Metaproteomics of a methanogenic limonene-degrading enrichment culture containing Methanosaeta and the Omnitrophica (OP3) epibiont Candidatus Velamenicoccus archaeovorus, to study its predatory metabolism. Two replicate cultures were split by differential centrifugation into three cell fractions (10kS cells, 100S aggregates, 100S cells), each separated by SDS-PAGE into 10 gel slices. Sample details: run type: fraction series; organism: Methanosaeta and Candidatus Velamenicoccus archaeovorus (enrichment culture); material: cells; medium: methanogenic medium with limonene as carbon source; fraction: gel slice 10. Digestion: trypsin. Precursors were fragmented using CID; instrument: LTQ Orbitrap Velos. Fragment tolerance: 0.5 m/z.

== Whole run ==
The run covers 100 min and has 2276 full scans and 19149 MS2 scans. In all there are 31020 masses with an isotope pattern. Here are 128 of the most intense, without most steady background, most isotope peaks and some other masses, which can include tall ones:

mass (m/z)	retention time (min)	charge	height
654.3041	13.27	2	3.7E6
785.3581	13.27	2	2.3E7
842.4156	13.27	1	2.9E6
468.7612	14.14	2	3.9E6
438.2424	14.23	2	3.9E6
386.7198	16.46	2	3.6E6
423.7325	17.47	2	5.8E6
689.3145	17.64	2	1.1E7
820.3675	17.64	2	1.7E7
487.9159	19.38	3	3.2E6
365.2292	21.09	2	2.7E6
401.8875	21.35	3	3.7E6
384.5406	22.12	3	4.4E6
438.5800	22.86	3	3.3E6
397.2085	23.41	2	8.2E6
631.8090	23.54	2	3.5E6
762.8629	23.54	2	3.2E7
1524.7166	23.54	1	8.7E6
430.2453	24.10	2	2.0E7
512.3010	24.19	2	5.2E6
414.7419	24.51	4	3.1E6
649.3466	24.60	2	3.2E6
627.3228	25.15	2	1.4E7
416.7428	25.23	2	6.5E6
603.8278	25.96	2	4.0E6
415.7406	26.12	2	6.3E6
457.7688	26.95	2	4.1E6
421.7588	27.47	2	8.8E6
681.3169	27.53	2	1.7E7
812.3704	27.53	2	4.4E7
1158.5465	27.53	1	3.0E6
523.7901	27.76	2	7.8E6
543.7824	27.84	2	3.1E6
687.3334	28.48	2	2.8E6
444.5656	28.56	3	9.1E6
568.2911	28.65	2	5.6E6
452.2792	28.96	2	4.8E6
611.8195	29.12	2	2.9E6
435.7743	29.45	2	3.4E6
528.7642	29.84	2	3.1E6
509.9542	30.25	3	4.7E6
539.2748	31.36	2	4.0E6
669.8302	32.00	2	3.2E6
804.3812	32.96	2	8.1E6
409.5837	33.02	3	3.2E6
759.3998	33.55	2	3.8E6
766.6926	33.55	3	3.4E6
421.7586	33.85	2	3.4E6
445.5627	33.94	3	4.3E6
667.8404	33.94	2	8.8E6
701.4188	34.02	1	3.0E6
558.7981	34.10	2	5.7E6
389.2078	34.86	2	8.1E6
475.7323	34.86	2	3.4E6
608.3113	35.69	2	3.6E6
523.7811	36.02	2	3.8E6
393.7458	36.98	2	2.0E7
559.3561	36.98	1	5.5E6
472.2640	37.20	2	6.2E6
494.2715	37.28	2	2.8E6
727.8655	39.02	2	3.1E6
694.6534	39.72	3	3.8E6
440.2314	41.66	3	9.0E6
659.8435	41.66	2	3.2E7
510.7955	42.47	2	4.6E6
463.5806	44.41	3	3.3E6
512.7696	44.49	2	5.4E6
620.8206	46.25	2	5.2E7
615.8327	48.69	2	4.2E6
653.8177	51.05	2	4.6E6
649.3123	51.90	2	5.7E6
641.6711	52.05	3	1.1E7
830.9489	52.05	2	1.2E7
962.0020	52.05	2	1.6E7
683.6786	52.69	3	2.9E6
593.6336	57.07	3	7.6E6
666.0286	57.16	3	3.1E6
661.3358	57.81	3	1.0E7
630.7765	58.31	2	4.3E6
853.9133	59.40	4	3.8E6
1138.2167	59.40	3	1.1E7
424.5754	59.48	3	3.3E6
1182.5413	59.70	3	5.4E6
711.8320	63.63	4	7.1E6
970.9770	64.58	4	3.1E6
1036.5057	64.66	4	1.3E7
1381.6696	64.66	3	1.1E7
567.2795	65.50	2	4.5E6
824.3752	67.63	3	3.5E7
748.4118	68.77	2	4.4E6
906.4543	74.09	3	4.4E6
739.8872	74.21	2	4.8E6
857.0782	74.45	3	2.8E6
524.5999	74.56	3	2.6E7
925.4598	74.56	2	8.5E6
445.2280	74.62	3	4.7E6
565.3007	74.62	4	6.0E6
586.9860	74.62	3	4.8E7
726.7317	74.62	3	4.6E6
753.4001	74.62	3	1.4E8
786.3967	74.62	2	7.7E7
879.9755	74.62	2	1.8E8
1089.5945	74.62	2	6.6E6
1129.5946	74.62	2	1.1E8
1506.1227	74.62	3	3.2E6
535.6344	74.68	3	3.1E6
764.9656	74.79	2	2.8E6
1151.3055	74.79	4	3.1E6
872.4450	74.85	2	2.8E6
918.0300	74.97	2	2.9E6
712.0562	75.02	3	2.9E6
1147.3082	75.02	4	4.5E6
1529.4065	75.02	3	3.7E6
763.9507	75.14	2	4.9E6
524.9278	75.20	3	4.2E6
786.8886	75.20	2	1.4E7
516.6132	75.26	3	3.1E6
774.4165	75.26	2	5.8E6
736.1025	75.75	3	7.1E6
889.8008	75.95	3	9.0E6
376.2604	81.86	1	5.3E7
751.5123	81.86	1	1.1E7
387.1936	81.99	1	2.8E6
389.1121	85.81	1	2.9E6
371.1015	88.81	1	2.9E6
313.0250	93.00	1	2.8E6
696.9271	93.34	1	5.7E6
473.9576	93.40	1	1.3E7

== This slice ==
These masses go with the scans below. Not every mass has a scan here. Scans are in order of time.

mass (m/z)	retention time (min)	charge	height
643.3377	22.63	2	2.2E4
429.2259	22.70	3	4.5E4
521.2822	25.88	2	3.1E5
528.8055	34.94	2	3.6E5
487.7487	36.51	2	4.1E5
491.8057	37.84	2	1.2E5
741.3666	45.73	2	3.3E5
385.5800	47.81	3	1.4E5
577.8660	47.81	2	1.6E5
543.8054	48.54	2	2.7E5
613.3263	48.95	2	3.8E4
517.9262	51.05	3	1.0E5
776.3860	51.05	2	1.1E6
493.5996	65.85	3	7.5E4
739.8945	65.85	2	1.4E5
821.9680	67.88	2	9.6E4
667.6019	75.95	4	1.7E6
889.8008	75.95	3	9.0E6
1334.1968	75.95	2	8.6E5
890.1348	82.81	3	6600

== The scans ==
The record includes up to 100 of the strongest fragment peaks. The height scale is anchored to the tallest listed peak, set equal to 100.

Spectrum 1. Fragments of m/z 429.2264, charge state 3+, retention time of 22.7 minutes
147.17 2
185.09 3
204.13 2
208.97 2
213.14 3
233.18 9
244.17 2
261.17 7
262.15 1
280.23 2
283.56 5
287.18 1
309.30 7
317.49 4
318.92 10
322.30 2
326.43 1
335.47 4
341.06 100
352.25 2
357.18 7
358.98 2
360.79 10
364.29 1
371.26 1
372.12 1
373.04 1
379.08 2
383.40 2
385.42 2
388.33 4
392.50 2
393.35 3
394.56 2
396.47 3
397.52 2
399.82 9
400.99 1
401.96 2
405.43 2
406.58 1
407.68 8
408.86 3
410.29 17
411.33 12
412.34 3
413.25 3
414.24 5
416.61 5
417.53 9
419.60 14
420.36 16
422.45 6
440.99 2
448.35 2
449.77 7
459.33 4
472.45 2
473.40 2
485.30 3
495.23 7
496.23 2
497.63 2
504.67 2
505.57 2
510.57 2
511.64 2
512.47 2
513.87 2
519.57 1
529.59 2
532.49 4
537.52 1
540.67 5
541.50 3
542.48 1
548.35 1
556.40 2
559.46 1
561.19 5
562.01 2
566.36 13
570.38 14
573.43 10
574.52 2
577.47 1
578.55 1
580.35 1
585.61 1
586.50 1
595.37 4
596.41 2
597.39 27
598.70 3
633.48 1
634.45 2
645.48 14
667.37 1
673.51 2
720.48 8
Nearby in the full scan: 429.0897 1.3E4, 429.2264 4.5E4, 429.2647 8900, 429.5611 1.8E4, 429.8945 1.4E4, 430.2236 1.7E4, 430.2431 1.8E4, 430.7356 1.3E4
Top hit: HAAGTGAFNAAGIK
Confidence: 99%
Marked peaks:
mz,ion
147.17,y1
360.79,y7^2
388.33,y4
410.29,a5
420.36,b5-H2O
459.33,y5
566.36,b7
570.38,b13^2
573.43,y6
574.52,y6 iso1
720.48,y7

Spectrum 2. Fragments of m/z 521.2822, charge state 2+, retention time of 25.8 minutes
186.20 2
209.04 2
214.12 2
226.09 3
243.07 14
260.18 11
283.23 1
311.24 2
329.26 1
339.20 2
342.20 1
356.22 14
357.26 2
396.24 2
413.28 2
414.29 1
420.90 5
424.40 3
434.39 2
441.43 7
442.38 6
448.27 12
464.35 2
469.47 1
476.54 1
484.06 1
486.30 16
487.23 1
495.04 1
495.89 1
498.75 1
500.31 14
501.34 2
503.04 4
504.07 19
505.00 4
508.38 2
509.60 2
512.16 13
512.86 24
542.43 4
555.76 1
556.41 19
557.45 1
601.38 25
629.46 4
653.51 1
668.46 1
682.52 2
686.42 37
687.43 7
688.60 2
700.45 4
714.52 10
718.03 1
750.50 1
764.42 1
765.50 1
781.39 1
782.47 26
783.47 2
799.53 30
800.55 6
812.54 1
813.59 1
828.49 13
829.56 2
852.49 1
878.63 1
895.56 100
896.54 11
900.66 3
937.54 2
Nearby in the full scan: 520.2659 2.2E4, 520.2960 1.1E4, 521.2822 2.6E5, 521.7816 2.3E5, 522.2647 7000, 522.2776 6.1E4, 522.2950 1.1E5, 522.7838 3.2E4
Top hit: GLGVNDPELK
Confidence: 85%
Marked peaks:
mz,ion
260.18,y2
424.40,b5-NH3
441.43,b5
486.30,y4
487.23,y4 iso1
512.16,parent-H2O^2
556.41,b6
557.45,b6 iso1
601.38,y5
782.47,b8
783.47,b8 iso1
895.56,b9
896.54,b9 iso1

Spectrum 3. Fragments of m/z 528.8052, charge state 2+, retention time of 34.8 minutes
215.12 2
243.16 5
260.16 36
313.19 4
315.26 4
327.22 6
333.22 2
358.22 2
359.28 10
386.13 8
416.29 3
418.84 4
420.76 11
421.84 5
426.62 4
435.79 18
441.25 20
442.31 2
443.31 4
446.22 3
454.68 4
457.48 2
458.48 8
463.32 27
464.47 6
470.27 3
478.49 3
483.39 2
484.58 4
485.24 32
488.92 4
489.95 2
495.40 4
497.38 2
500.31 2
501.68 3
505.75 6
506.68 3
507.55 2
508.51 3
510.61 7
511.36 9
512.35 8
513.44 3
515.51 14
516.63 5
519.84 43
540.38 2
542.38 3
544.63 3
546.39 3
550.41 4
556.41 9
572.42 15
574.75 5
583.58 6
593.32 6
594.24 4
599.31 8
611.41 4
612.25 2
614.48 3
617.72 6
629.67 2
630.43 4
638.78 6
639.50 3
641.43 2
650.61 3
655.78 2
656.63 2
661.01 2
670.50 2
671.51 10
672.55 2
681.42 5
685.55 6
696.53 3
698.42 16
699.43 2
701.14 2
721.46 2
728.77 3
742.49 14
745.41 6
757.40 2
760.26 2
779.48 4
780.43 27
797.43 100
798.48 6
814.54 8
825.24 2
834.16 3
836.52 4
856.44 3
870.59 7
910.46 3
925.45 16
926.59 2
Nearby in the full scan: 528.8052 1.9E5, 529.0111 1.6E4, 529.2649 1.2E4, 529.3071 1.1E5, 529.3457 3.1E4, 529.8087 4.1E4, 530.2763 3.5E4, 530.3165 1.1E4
Top hit: GEQAVNVVKL
Confidence: 99%
Marked peaks:
mz,ion
243.16,y2-NH3
260.16,y2
358.22,a4
359.28,y3
386.13,b4
435.79,y8^2
441.25,y4-NH3
442.31,y4-NH3 iso1
458.48,y4
463.32,b9^2
485.24,b5
519.84,parent-H2O^2
572.42,y5
599.31,b6
671.51,y6
672.55,y6 iso1
698.42,b7
699.43,b7 iso1
742.49,y7
779.48,b8-H2O
780.43,b8-NH3
797.43,b8
798.48,b8 iso1
870.59,y8
925.45,b9
926.59,b9 iso1

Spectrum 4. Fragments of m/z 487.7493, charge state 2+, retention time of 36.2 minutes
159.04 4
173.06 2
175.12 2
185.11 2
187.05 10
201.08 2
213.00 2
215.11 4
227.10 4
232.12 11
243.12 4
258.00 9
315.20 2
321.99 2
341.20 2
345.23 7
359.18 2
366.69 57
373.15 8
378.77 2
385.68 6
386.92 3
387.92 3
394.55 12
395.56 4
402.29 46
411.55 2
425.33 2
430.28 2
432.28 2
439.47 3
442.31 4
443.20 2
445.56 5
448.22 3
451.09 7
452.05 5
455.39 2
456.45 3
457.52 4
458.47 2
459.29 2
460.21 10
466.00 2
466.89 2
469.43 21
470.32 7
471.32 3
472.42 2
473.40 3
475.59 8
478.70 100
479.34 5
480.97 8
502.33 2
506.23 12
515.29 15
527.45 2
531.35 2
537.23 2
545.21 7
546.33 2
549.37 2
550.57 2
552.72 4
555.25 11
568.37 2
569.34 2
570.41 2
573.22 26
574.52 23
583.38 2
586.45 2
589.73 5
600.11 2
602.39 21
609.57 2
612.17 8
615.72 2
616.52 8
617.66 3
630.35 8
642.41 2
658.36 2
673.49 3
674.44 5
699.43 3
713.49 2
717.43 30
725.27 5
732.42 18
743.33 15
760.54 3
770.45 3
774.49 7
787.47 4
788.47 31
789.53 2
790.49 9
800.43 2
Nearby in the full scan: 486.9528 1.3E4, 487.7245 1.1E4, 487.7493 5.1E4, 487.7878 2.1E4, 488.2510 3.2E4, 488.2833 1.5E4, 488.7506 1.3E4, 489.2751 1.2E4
Top hit: DAADSLGLGR
Confidence: 99%
Marked peaks:
mz,ion
159.04,a2
175.12,y1
187.05,b2
215.11,y2-NH3
232.12,y2
373.15,b4
402.29,y4
460.21,b5
478.70,parent-H2O^2
515.29,y5
555.25,b6-H2O
573.22,b6
602.39,y6
630.35,b7
699.43,y7-H2O
717.43,y7
725.27,b8-H2O
743.33,b8
770.45,y8-H2O
788.47,y8
789.53,y8 iso1
800.43,b9

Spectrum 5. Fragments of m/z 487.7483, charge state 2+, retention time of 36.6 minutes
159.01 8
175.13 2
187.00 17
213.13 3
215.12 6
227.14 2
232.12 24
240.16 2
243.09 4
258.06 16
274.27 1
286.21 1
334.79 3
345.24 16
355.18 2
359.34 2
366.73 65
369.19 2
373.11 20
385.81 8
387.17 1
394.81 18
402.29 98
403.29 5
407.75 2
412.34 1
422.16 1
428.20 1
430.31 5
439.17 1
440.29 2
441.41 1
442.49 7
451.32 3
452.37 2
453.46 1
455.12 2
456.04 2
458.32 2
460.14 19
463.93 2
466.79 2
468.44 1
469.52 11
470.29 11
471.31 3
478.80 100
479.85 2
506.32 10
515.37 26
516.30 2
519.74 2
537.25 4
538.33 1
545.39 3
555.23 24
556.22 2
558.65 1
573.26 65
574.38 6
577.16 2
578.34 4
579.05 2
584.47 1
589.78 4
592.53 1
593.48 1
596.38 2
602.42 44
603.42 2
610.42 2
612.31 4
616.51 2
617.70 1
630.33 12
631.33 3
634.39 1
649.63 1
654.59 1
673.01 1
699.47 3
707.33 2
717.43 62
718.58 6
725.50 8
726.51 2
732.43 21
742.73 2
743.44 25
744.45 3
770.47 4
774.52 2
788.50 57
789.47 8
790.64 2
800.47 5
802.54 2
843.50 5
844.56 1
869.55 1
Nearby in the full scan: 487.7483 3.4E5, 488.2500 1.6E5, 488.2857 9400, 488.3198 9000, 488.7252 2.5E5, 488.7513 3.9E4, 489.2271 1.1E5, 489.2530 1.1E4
Same precursor as scan 4 and at about the same time. Recurring here: that scan's b9, y1, y2, y4, y5, y6, y7 and y8.
Top hit: DAADSLGLGR
Confidence: 99%
Marked peaks:
mz,ion
159.01,a2
175.13,y1
187.00,b2
215.12,y2-NH3
232.12,y2
258.06,b3
345.24,y3
359.34,y7^2
373.11,b4
385.81,y8-H2O^2
394.81,y8^2
402.29,y4
403.29,y4 iso1
430.31,y9^2
460.14,b5
478.80,parent-H2O^2
515.37,y5
516.30,y5 iso1
555.23,b6-H2O
556.22,b6-H2O iso1
573.26,b6
574.38,b6 iso1
602.42,y6
603.42,y6 iso1
612.31,b7-H2O
630.33,b7
631.33,b7 iso1
699.47,y7-H2O
717.43,y7
718.58,y7 iso1
743.44,b8
744.45,b8 iso1
770.47,y8-H2O
788.50,y8
789.47,y8 iso1
800.47,b9

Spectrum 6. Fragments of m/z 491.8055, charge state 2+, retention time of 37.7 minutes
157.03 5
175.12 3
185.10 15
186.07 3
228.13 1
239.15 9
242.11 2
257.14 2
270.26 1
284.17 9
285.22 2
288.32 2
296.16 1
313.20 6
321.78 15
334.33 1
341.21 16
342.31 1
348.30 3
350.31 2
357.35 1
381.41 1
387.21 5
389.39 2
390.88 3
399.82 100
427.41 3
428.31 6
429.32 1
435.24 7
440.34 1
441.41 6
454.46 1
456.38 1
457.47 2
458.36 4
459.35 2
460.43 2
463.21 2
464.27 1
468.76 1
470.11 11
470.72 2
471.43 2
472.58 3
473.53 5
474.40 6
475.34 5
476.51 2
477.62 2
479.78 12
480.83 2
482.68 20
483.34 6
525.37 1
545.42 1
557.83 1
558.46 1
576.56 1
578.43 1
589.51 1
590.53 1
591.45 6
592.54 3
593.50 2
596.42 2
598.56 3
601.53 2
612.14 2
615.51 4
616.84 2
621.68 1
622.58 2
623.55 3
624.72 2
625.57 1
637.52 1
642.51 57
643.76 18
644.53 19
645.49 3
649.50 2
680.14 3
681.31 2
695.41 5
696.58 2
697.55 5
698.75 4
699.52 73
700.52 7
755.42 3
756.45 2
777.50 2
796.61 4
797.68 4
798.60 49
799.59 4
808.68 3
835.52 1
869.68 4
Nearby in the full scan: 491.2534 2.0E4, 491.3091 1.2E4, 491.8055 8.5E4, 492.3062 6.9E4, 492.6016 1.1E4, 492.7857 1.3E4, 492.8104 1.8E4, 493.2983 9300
Top hit: LAVGPSAVLR
Confidence: 99%
Marked peaks:
mz,ion
175.12,y1
185.10,b2
284.17,b3
288.32,y2
313.20,a4
321.78,y6^2
341.21,b4
387.21,y3
399.82,y8^2
458.36,y4
482.68,parent-H2O^2
596.42,b7
642.51,y6
695.41,b8
696.58,b8 iso1
699.52,y7
700.52,y7 iso1
798.60,y8
799.59,y8 iso1

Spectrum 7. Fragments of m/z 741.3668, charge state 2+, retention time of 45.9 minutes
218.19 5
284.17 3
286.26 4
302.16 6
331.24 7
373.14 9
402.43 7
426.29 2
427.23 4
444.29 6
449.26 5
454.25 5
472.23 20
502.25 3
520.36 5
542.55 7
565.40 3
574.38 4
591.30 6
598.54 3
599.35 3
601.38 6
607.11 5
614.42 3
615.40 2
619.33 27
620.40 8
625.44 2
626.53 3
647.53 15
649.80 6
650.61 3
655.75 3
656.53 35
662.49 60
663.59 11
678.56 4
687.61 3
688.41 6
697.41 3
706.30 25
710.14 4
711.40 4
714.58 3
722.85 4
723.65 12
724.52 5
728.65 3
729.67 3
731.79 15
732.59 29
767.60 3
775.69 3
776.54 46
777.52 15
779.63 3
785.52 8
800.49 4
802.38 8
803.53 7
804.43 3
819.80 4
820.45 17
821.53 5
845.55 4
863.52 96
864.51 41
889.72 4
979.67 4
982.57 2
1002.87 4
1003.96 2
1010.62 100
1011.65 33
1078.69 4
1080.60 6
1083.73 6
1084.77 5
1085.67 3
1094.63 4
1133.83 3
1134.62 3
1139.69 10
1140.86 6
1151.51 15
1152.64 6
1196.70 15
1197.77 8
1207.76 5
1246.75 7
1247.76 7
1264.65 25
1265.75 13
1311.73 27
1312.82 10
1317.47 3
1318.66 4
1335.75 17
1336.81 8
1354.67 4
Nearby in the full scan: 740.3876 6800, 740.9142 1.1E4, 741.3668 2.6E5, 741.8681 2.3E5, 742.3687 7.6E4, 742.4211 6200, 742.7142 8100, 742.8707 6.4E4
Top hit: AVDGEFSNPYALAK
Confidence: 99%
Marked peaks:
mz,ion
218.19,y2
286.26,b3
331.24,y3
402.43,y4
444.29,a5
454.25,b5-H2O
472.23,b5
565.40,y5
591.30,a6
601.38,b6-H2O
619.33,b6
620.40,b6 iso1
647.53,y12-H2O^2
656.53,y12^2
662.49,y6
663.59,y6 iso1
688.41,b7-H2O
706.30,b7
732.59,parent-H2O^2
776.54,y7
777.52,y7 iso1
802.38,b8-H2O
820.45,b8
821.53,b8 iso1
845.55,y8-H2O
863.52,y8
864.51,y8 iso1
1010.62,y9
1011.65,y9 iso1
1080.60,b10
1139.69,y10
1140.86,y10 iso1
1151.51,b11
1152.64,b11 iso1
1196.70,y11
1197.77,y11 iso1
1246.75,b12-H2O
1264.65,b12
1265.75,b12 iso1
1311.73,y12
1312.82,y12 iso1
1318.66,b13-NH3
1335.75,b13
1336.81,b13 iso1

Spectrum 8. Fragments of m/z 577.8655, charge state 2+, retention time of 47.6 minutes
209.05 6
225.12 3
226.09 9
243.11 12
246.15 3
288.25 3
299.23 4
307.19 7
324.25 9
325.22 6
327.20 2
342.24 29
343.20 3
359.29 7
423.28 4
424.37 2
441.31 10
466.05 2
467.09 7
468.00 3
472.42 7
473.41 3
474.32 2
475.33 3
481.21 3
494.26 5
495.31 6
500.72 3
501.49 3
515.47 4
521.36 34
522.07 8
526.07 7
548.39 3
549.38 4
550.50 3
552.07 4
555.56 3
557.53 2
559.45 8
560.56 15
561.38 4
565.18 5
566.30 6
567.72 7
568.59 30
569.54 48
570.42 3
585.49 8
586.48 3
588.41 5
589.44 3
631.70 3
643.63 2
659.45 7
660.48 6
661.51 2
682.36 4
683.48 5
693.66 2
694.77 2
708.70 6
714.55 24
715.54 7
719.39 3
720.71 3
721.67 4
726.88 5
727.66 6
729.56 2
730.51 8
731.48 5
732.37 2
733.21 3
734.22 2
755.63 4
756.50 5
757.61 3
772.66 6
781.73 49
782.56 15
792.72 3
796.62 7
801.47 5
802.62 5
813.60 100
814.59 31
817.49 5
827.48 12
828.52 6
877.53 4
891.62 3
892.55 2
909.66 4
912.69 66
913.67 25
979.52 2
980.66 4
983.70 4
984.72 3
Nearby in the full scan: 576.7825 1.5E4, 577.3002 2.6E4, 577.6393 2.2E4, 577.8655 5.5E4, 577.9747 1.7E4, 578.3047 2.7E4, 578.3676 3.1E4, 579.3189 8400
Top hit: NKVVELLLAR
Confidence: 99%
Marked peaks:
mz,ion
226.09,b2-NH3
243.11,b2
246.15,y2
324.25,b3-H2O
359.29,y3
441.31,b4
472.42,y4
473.41,y4 iso1
585.49,y5
586.48,y5 iso1
683.48,b6
714.55,y6
715.54,y6 iso1
813.60,y7
814.59,y7 iso1
891.62,b8-H2O
909.66,b8
912.69,y8
913.67,y8 iso1
980.66,b9

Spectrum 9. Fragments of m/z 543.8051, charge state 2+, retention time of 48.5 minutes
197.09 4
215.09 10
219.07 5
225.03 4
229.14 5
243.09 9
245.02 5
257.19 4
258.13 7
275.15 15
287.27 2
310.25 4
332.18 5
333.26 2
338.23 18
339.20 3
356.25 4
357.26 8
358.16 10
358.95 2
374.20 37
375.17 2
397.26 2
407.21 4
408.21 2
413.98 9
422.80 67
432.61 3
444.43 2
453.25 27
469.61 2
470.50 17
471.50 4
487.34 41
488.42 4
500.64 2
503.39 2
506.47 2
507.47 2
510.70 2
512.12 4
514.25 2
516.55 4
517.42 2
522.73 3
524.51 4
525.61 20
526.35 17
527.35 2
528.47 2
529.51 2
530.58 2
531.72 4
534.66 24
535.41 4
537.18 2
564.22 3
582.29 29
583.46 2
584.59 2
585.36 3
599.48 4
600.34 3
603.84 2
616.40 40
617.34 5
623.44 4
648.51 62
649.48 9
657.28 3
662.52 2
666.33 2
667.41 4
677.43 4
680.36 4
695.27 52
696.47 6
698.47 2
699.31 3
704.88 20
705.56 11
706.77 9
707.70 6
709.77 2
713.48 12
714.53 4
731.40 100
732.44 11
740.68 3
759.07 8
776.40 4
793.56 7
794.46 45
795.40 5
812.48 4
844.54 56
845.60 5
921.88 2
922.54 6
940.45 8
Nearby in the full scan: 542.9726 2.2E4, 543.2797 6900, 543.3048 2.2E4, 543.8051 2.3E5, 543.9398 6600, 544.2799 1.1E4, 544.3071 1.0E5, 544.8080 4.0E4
Top hit: EILDEIVQK
Confidence: 99%
Marked peaks:
mz,ion
215.09,a2
243.09,b2
257.19,y2-H2O
258.13,y2-NH3
275.15,y2
338.23,b3-H2O
374.20,y3
375.17,y3 iso1
413.98,y7-H2O^2
422.80,y7^2
453.25,b4-H2O
487.34,y4
488.42,y4 iso1
534.66,parent-H2O^2
582.29,b5-H2O
583.46,b5-H2O iso1
600.34,b5
616.40,y5
617.34,y5 iso1
695.27,b6-H2O
696.47,b6-H2O iso1
713.48,b6
714.53,b6 iso1
731.40,y6
732.44,y6 iso1
794.46,b7-H2O
795.40,b7-H2O iso1
812.48,b7
844.54,y7
845.60,y7 iso1
922.54,b8-H2O

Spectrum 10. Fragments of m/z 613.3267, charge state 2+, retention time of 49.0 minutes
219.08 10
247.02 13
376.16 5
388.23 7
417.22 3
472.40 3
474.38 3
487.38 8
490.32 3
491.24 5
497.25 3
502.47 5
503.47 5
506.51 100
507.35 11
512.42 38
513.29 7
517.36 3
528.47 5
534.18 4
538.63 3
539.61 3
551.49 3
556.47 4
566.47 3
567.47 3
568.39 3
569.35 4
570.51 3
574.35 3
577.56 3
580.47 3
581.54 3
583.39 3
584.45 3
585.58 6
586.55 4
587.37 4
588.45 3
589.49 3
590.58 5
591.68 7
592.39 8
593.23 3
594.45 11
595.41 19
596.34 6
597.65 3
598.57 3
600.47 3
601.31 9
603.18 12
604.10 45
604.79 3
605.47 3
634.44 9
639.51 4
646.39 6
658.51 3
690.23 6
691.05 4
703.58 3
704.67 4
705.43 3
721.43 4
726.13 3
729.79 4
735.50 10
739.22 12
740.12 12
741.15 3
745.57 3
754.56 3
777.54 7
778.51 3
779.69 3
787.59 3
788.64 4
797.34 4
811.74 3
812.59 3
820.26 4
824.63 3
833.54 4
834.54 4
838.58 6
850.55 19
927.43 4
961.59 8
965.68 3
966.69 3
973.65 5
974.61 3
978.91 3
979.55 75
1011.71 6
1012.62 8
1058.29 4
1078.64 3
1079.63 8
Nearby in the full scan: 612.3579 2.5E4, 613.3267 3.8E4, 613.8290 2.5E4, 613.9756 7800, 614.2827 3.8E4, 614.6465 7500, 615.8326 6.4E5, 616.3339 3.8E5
Top hit: DFLDTVFQLK
Confidence: 75%
Marked peaks:
mz,ion
376.16,b3
388.23,y3
491.24,b4
517.36,y4-H2O
574.35,b5-H2O
592.39,b5
593.23,b5 iso1
604.10,parent-H2O^2
634.44,y5
735.50,y6
833.54,y7-NH3
850.55,y7
1079.63,b9

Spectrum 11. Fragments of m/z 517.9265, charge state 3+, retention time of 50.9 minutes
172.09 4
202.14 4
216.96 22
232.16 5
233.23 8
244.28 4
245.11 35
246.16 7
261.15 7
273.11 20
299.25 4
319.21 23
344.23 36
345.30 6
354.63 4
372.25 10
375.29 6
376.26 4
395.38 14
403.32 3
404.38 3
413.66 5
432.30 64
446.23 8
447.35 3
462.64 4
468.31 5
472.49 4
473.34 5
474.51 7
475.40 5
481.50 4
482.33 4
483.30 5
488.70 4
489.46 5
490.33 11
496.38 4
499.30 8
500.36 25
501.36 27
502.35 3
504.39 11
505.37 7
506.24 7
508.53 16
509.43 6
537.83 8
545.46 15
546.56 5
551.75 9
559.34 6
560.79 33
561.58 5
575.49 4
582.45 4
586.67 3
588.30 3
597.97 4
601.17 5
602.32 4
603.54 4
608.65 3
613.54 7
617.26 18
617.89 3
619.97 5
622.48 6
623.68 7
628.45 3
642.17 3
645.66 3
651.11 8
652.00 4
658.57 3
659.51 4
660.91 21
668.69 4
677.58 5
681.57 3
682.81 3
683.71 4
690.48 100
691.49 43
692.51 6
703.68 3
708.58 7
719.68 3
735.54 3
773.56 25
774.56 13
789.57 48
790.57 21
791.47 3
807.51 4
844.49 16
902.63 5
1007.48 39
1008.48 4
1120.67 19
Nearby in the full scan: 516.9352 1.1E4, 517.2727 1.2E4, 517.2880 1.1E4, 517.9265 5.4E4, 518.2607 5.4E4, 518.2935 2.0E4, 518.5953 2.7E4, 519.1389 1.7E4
Top hit: IGDDINTDYIISGR
Confidence: 99%
Marked peaks:
mz,ion
216.96,y4^2
232.16,y2
273.11,y5^2
319.21,y3
432.30,y4
504.39,b9^2
545.46,y5
546.56,y5 iso1
551.75,b10-H2O^2
560.79,b10^2
617.26,b11^2
628.45,b6
660.91,b12^2
690.48,y6-H2O
844.49,b8
1007.48,b9
1008.48,b9 iso1
1120.67,b10

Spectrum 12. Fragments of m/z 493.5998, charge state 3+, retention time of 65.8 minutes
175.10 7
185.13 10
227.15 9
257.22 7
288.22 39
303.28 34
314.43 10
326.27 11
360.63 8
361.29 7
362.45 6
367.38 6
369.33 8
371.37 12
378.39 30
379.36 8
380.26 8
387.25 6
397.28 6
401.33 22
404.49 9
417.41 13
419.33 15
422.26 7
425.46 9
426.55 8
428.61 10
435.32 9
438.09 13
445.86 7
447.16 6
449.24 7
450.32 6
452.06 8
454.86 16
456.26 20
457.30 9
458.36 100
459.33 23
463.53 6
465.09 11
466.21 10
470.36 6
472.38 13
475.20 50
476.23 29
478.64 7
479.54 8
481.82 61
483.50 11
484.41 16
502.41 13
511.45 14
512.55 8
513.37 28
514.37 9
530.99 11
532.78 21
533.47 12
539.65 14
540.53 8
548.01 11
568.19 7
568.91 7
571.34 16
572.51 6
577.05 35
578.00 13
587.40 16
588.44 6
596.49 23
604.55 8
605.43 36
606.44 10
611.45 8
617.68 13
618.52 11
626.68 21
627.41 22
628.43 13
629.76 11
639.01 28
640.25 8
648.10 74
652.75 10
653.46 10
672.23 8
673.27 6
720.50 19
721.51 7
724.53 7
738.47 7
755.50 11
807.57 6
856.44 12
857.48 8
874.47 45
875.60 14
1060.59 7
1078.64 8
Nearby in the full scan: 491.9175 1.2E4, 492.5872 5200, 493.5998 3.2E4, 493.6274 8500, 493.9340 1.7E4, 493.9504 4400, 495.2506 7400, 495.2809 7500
Top hit: ALSLADTSDFGILR
Confidence: 99%
Marked peaks:
mz,ion
175.10,y1
185.13,b2
288.22,y2
303.28,y5^2
371.37,b8-H2O^2
401.33,y3
404.49,y7^2
454.86,y8^2
456.26,b5
458.36,y4
459.33,y4 iso1
502.41,b10-H2O^2
511.45,b10^2
548.01,y10^2
571.34,b6
572.51,b6 iso1
587.40,y5-H2O or b12-H2O^2
596.49,b12^2
604.55,y11^2
605.43,y5
606.44,y5 iso1
648.10,y12^2
720.50,y6
721.51,y6 iso1
807.57,y7
856.44,b9-H2O
857.48,b9-H2O iso1
874.47,b9
875.60,b9 iso1
1060.59,b11-H2O
1078.64,b11

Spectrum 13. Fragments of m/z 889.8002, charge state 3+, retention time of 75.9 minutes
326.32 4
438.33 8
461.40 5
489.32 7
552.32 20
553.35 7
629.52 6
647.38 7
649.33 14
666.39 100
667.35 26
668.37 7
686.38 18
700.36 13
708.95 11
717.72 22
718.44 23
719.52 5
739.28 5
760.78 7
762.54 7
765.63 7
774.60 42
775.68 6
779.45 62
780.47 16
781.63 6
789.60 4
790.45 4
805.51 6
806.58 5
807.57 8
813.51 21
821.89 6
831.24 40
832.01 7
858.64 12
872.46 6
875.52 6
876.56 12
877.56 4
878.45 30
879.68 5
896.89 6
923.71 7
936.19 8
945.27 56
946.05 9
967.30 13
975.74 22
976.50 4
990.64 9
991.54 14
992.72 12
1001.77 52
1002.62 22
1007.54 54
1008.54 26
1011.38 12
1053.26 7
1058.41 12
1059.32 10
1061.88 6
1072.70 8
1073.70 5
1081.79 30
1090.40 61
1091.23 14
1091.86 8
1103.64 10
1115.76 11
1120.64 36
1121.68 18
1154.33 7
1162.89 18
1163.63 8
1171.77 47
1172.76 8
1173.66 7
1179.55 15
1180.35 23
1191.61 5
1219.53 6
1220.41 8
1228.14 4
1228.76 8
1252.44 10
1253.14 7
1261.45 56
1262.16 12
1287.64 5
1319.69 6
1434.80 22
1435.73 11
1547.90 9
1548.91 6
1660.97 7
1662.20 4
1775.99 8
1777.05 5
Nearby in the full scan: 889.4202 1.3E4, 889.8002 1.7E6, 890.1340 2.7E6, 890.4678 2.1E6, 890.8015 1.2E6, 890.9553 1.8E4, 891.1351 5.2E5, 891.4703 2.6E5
Top hit: VLLYGTASADVTQDIIDLLNNQYK
Confidence: 99%
Marked peaks:
mz,ion
326.32,b3
438.33,y3
489.32,b4
552.32,y4
553.35,y4 iso1
647.38,b6
649.33,y5-NH3
666.39,y5
667.35,y5 iso1
700.36,b7-H2O
708.95,b14-H2O^2
717.72,b14^2
718.44,b7
719.52,b7 iso1
765.63,b15-H2O^2
774.60,b15^2
779.45,y6
780.47,y6 iso1
789.60,y13^2
805.51,b8
831.24,b16^2
875.52,y7-NH3
876.56,b9
877.56,b9 iso1
936.19,b18-H2O^2
945.27,b18^2
975.74,y17^2
991.54,b10
1001.77,b19^2
1007.54,y8
1008.54,y8 iso1
1011.38,y18^2
1058.41,b20^2
1072.70,b11-H2O
1073.70,b11-H2O iso1
1090.40,y20^2
1103.64,y9-NH3
1115.76,b21^2
1120.64,y9
1121.68,y9 iso1
1171.77,y21^2
1179.55,b22^2
1191.61,b12
1228.14,y22^2
1252.44,b23-H2O^2
1261.45,b23^2
1319.69,b13
1434.80,b14
1435.73,b14 iso1
1547.90,b15
1548.91,b15 iso1
1660.97,b16
1775.99,b17
1777.05,b17 iso1

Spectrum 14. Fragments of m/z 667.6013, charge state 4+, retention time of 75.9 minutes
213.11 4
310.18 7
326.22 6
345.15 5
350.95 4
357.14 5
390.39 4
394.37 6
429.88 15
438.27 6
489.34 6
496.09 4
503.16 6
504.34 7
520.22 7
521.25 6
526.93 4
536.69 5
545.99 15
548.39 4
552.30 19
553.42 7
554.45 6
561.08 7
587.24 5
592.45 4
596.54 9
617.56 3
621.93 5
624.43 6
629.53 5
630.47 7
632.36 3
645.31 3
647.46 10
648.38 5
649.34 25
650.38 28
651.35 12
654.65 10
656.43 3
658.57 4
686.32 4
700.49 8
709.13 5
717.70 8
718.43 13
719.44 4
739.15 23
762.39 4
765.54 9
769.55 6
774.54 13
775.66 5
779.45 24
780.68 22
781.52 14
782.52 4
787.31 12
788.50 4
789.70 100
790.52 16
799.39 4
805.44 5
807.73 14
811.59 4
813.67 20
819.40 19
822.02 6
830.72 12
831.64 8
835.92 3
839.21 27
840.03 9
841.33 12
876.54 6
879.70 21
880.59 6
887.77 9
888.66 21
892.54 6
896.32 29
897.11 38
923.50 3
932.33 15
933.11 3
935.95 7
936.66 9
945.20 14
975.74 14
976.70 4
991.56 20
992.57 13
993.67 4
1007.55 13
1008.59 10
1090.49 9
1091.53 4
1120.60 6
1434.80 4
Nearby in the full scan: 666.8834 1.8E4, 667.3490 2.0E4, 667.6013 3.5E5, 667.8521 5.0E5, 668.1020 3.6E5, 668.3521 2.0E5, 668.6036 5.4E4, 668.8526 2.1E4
The same neutral mass as scan 13, at another charge and at about the same time. Recurring here: that scan's b18^2, y3, y4, y6, y8, y9, y13^2 and y17^2.
Top hit: VLLYGTASADVTQDIIDLLNNQYK
Confidence: 99%
Marked peaks:
mz,ion
213.11,b2
310.18,y2
326.22,b3
438.27,y3
489.34,b4
504.34,y8^2
545.99,b11^2
552.30,y4
553.42,y4 iso1
596.54,b12^2
647.46,b6
649.34,y5-NH3
700.49,b7-H2O
718.43,b7
719.44,b7 iso1
739.15,y12^2
762.39,y6-NH3
765.54,b15-H2O^2
774.54,b15^2
779.45,y6
789.70,y13^2
805.44,b8
839.21,y14^2
876.54,b9
879.70,b17-H2O^2
888.66,b17^2
892.54,y7
896.32,y15^2
932.33,y16^2
945.20,b18^2
975.74,y17^2
991.56,b10
992.57,b10 iso1
1007.55,y8
1008.59,y8 iso1
1090.49,b11 or y20^2
1120.60,y9
1434.80,b14

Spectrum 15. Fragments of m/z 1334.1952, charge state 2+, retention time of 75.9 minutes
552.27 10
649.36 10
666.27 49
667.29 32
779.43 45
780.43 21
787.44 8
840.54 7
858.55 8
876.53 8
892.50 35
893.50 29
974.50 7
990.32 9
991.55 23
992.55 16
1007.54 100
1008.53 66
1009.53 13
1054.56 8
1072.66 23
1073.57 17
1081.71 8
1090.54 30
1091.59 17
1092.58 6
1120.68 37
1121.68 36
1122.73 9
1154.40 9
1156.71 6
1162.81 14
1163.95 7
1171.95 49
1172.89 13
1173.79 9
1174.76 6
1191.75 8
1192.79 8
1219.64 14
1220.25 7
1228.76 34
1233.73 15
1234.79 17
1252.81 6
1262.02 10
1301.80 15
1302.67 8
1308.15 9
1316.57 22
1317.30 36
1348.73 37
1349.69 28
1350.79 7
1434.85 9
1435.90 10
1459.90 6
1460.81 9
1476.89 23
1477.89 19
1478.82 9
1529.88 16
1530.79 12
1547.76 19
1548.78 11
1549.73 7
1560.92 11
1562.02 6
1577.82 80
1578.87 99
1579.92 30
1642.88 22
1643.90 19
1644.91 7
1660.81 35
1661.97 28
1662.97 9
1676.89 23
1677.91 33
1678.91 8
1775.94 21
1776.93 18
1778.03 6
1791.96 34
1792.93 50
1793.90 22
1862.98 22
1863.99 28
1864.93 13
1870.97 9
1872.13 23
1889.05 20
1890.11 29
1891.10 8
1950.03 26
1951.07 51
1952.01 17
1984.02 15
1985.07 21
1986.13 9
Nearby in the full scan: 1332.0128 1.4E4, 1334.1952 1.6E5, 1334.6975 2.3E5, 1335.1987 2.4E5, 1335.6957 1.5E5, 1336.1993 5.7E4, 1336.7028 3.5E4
The same neutral mass as scan 14, at another charge and at about the same time. Recurring here: that scan's b9, b10, b14, y4, y6, y7, y8 and y9.
Top hit: VLLYGTASADVTQDIIDLLNNQYK
Confidence: 99%
Marked peaks:
mz,ion
552.27,y4
649.36,y5-NH3
666.27,y5
779.43,y6
780.43,y6 iso1
787.44,b8-H2O
858.55,b9-H2O
876.53,b9
892.50,y7
974.50,b10-NH3
991.55,b10
992.55,b10 iso1
1007.54,y8
1008.53,y8 iso1
1072.66,b11-H2O
1073.57,b11-H2O iso1
1090.54,b11
1091.59,b11 iso1
1120.68,y9
1171.95,y21^2
1191.75,b12
1233.73,y10
1348.73,y11
1349.69,y11 iso1
1434.85,b14
1435.90,b14 iso1
1459.90,y12-NH3
1476.89,y12
1477.89,y12 iso1
1529.88,b15-H2O
1547.76,b15
1548.78,b15 iso1
1577.82,y13
1578.87,y13 iso1
1642.88,b16-H2O
1660.81,b16
1661.97,b16 iso1
1676.89,y14
1775.94,b17
1776.93,b17 iso1
1791.96,y15
1862.98,y16
1863.99,y16 iso1
1870.97,b18-H2O
1889.05,b18
1890.11,b18 iso1
1950.03,y17
1984.02,b19-H2O
1985.07,b19-NH3
1986.13,b19-NH3 iso1

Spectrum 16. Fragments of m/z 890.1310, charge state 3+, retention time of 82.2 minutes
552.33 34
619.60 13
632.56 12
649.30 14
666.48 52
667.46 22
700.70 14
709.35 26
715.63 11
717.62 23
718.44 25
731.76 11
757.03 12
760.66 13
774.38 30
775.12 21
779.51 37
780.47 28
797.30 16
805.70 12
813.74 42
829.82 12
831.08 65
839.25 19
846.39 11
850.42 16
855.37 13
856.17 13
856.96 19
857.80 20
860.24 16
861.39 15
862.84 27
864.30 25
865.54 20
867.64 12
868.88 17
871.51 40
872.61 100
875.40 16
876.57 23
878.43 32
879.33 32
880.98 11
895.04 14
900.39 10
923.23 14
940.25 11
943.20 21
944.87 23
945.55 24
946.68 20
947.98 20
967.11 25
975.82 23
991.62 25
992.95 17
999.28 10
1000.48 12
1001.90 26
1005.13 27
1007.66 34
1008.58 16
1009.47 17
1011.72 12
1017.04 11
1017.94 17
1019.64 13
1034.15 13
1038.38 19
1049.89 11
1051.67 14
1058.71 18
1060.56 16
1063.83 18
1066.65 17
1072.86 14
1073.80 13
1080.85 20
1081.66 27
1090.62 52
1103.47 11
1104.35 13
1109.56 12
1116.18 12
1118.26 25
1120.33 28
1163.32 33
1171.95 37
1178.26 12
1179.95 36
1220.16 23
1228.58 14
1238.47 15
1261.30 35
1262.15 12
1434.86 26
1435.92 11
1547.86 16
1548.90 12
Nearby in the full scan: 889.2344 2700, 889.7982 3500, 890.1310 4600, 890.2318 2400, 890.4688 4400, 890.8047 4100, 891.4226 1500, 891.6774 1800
Relative to scan 13, the neutral mass is about 0.99 Da heavier. Shared peaks include scan 13's b21^2, b22^2, y4, y5, y6, y8, y18^2 and y21^2.
Top hit: VLLYGTASADVTQ[Deamidated]DIIDLLNNQYK
Confidence: 50%
Other candidates: VLLYGTASADVTQDIIDLLN[Deamidated]NQYK, probability 15%; VLLYGTASADVTQDIIDLLNNQYK isolated at M+1, probability 10%
Marked peaks (first sequence):
mz,ion
552.33,y4
666.48,y5
667.46,y5 iso1
718.44,b7 or b14^2
775.12,b15^2
779.51,y6
876.57,b9
945.55,b18^2
991.62,b10
1007.66,y8
1008.58,y8 iso1
1011.72,y18^2
1090.62,b11 or y20^2
1116.18,b21^2
1171.95,y21^2
1179.95,b22^2

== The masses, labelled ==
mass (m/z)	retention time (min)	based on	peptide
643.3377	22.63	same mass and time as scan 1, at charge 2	HAAGTGAFNAAGIK
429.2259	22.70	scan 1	HAAGTGAFNAAGIK
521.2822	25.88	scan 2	GLGVNDPELK
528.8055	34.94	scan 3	GEQAVNVVKL
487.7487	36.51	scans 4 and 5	DAADSLGLGR
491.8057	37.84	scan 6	LAVGPSAVLR
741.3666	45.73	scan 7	AVDGEFSNPYALAK
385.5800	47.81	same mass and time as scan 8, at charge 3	NKVVELLLAR
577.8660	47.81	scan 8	NKVVELLLAR
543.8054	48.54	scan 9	EILDEIVQK
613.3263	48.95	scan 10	DFLDTVFQLK (uncertain)
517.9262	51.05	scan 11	IGDDINTDYIISGR
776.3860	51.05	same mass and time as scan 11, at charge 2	IGDDINTDYIISGR
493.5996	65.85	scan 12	ALSLADTSDFGILR
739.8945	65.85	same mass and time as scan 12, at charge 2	ALSLADTSDFGILR
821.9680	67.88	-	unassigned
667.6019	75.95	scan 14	VLLYGTASADVTQDIIDLLNNQYK
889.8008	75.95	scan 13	VLLYGTASADVTQDIIDLLNNQYK
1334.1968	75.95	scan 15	VLLYGTASADVTQDIIDLLNNQYK
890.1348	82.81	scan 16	VLLYGTASADVTQ[Deamidated]DIIDLLNNQYK (uncertain)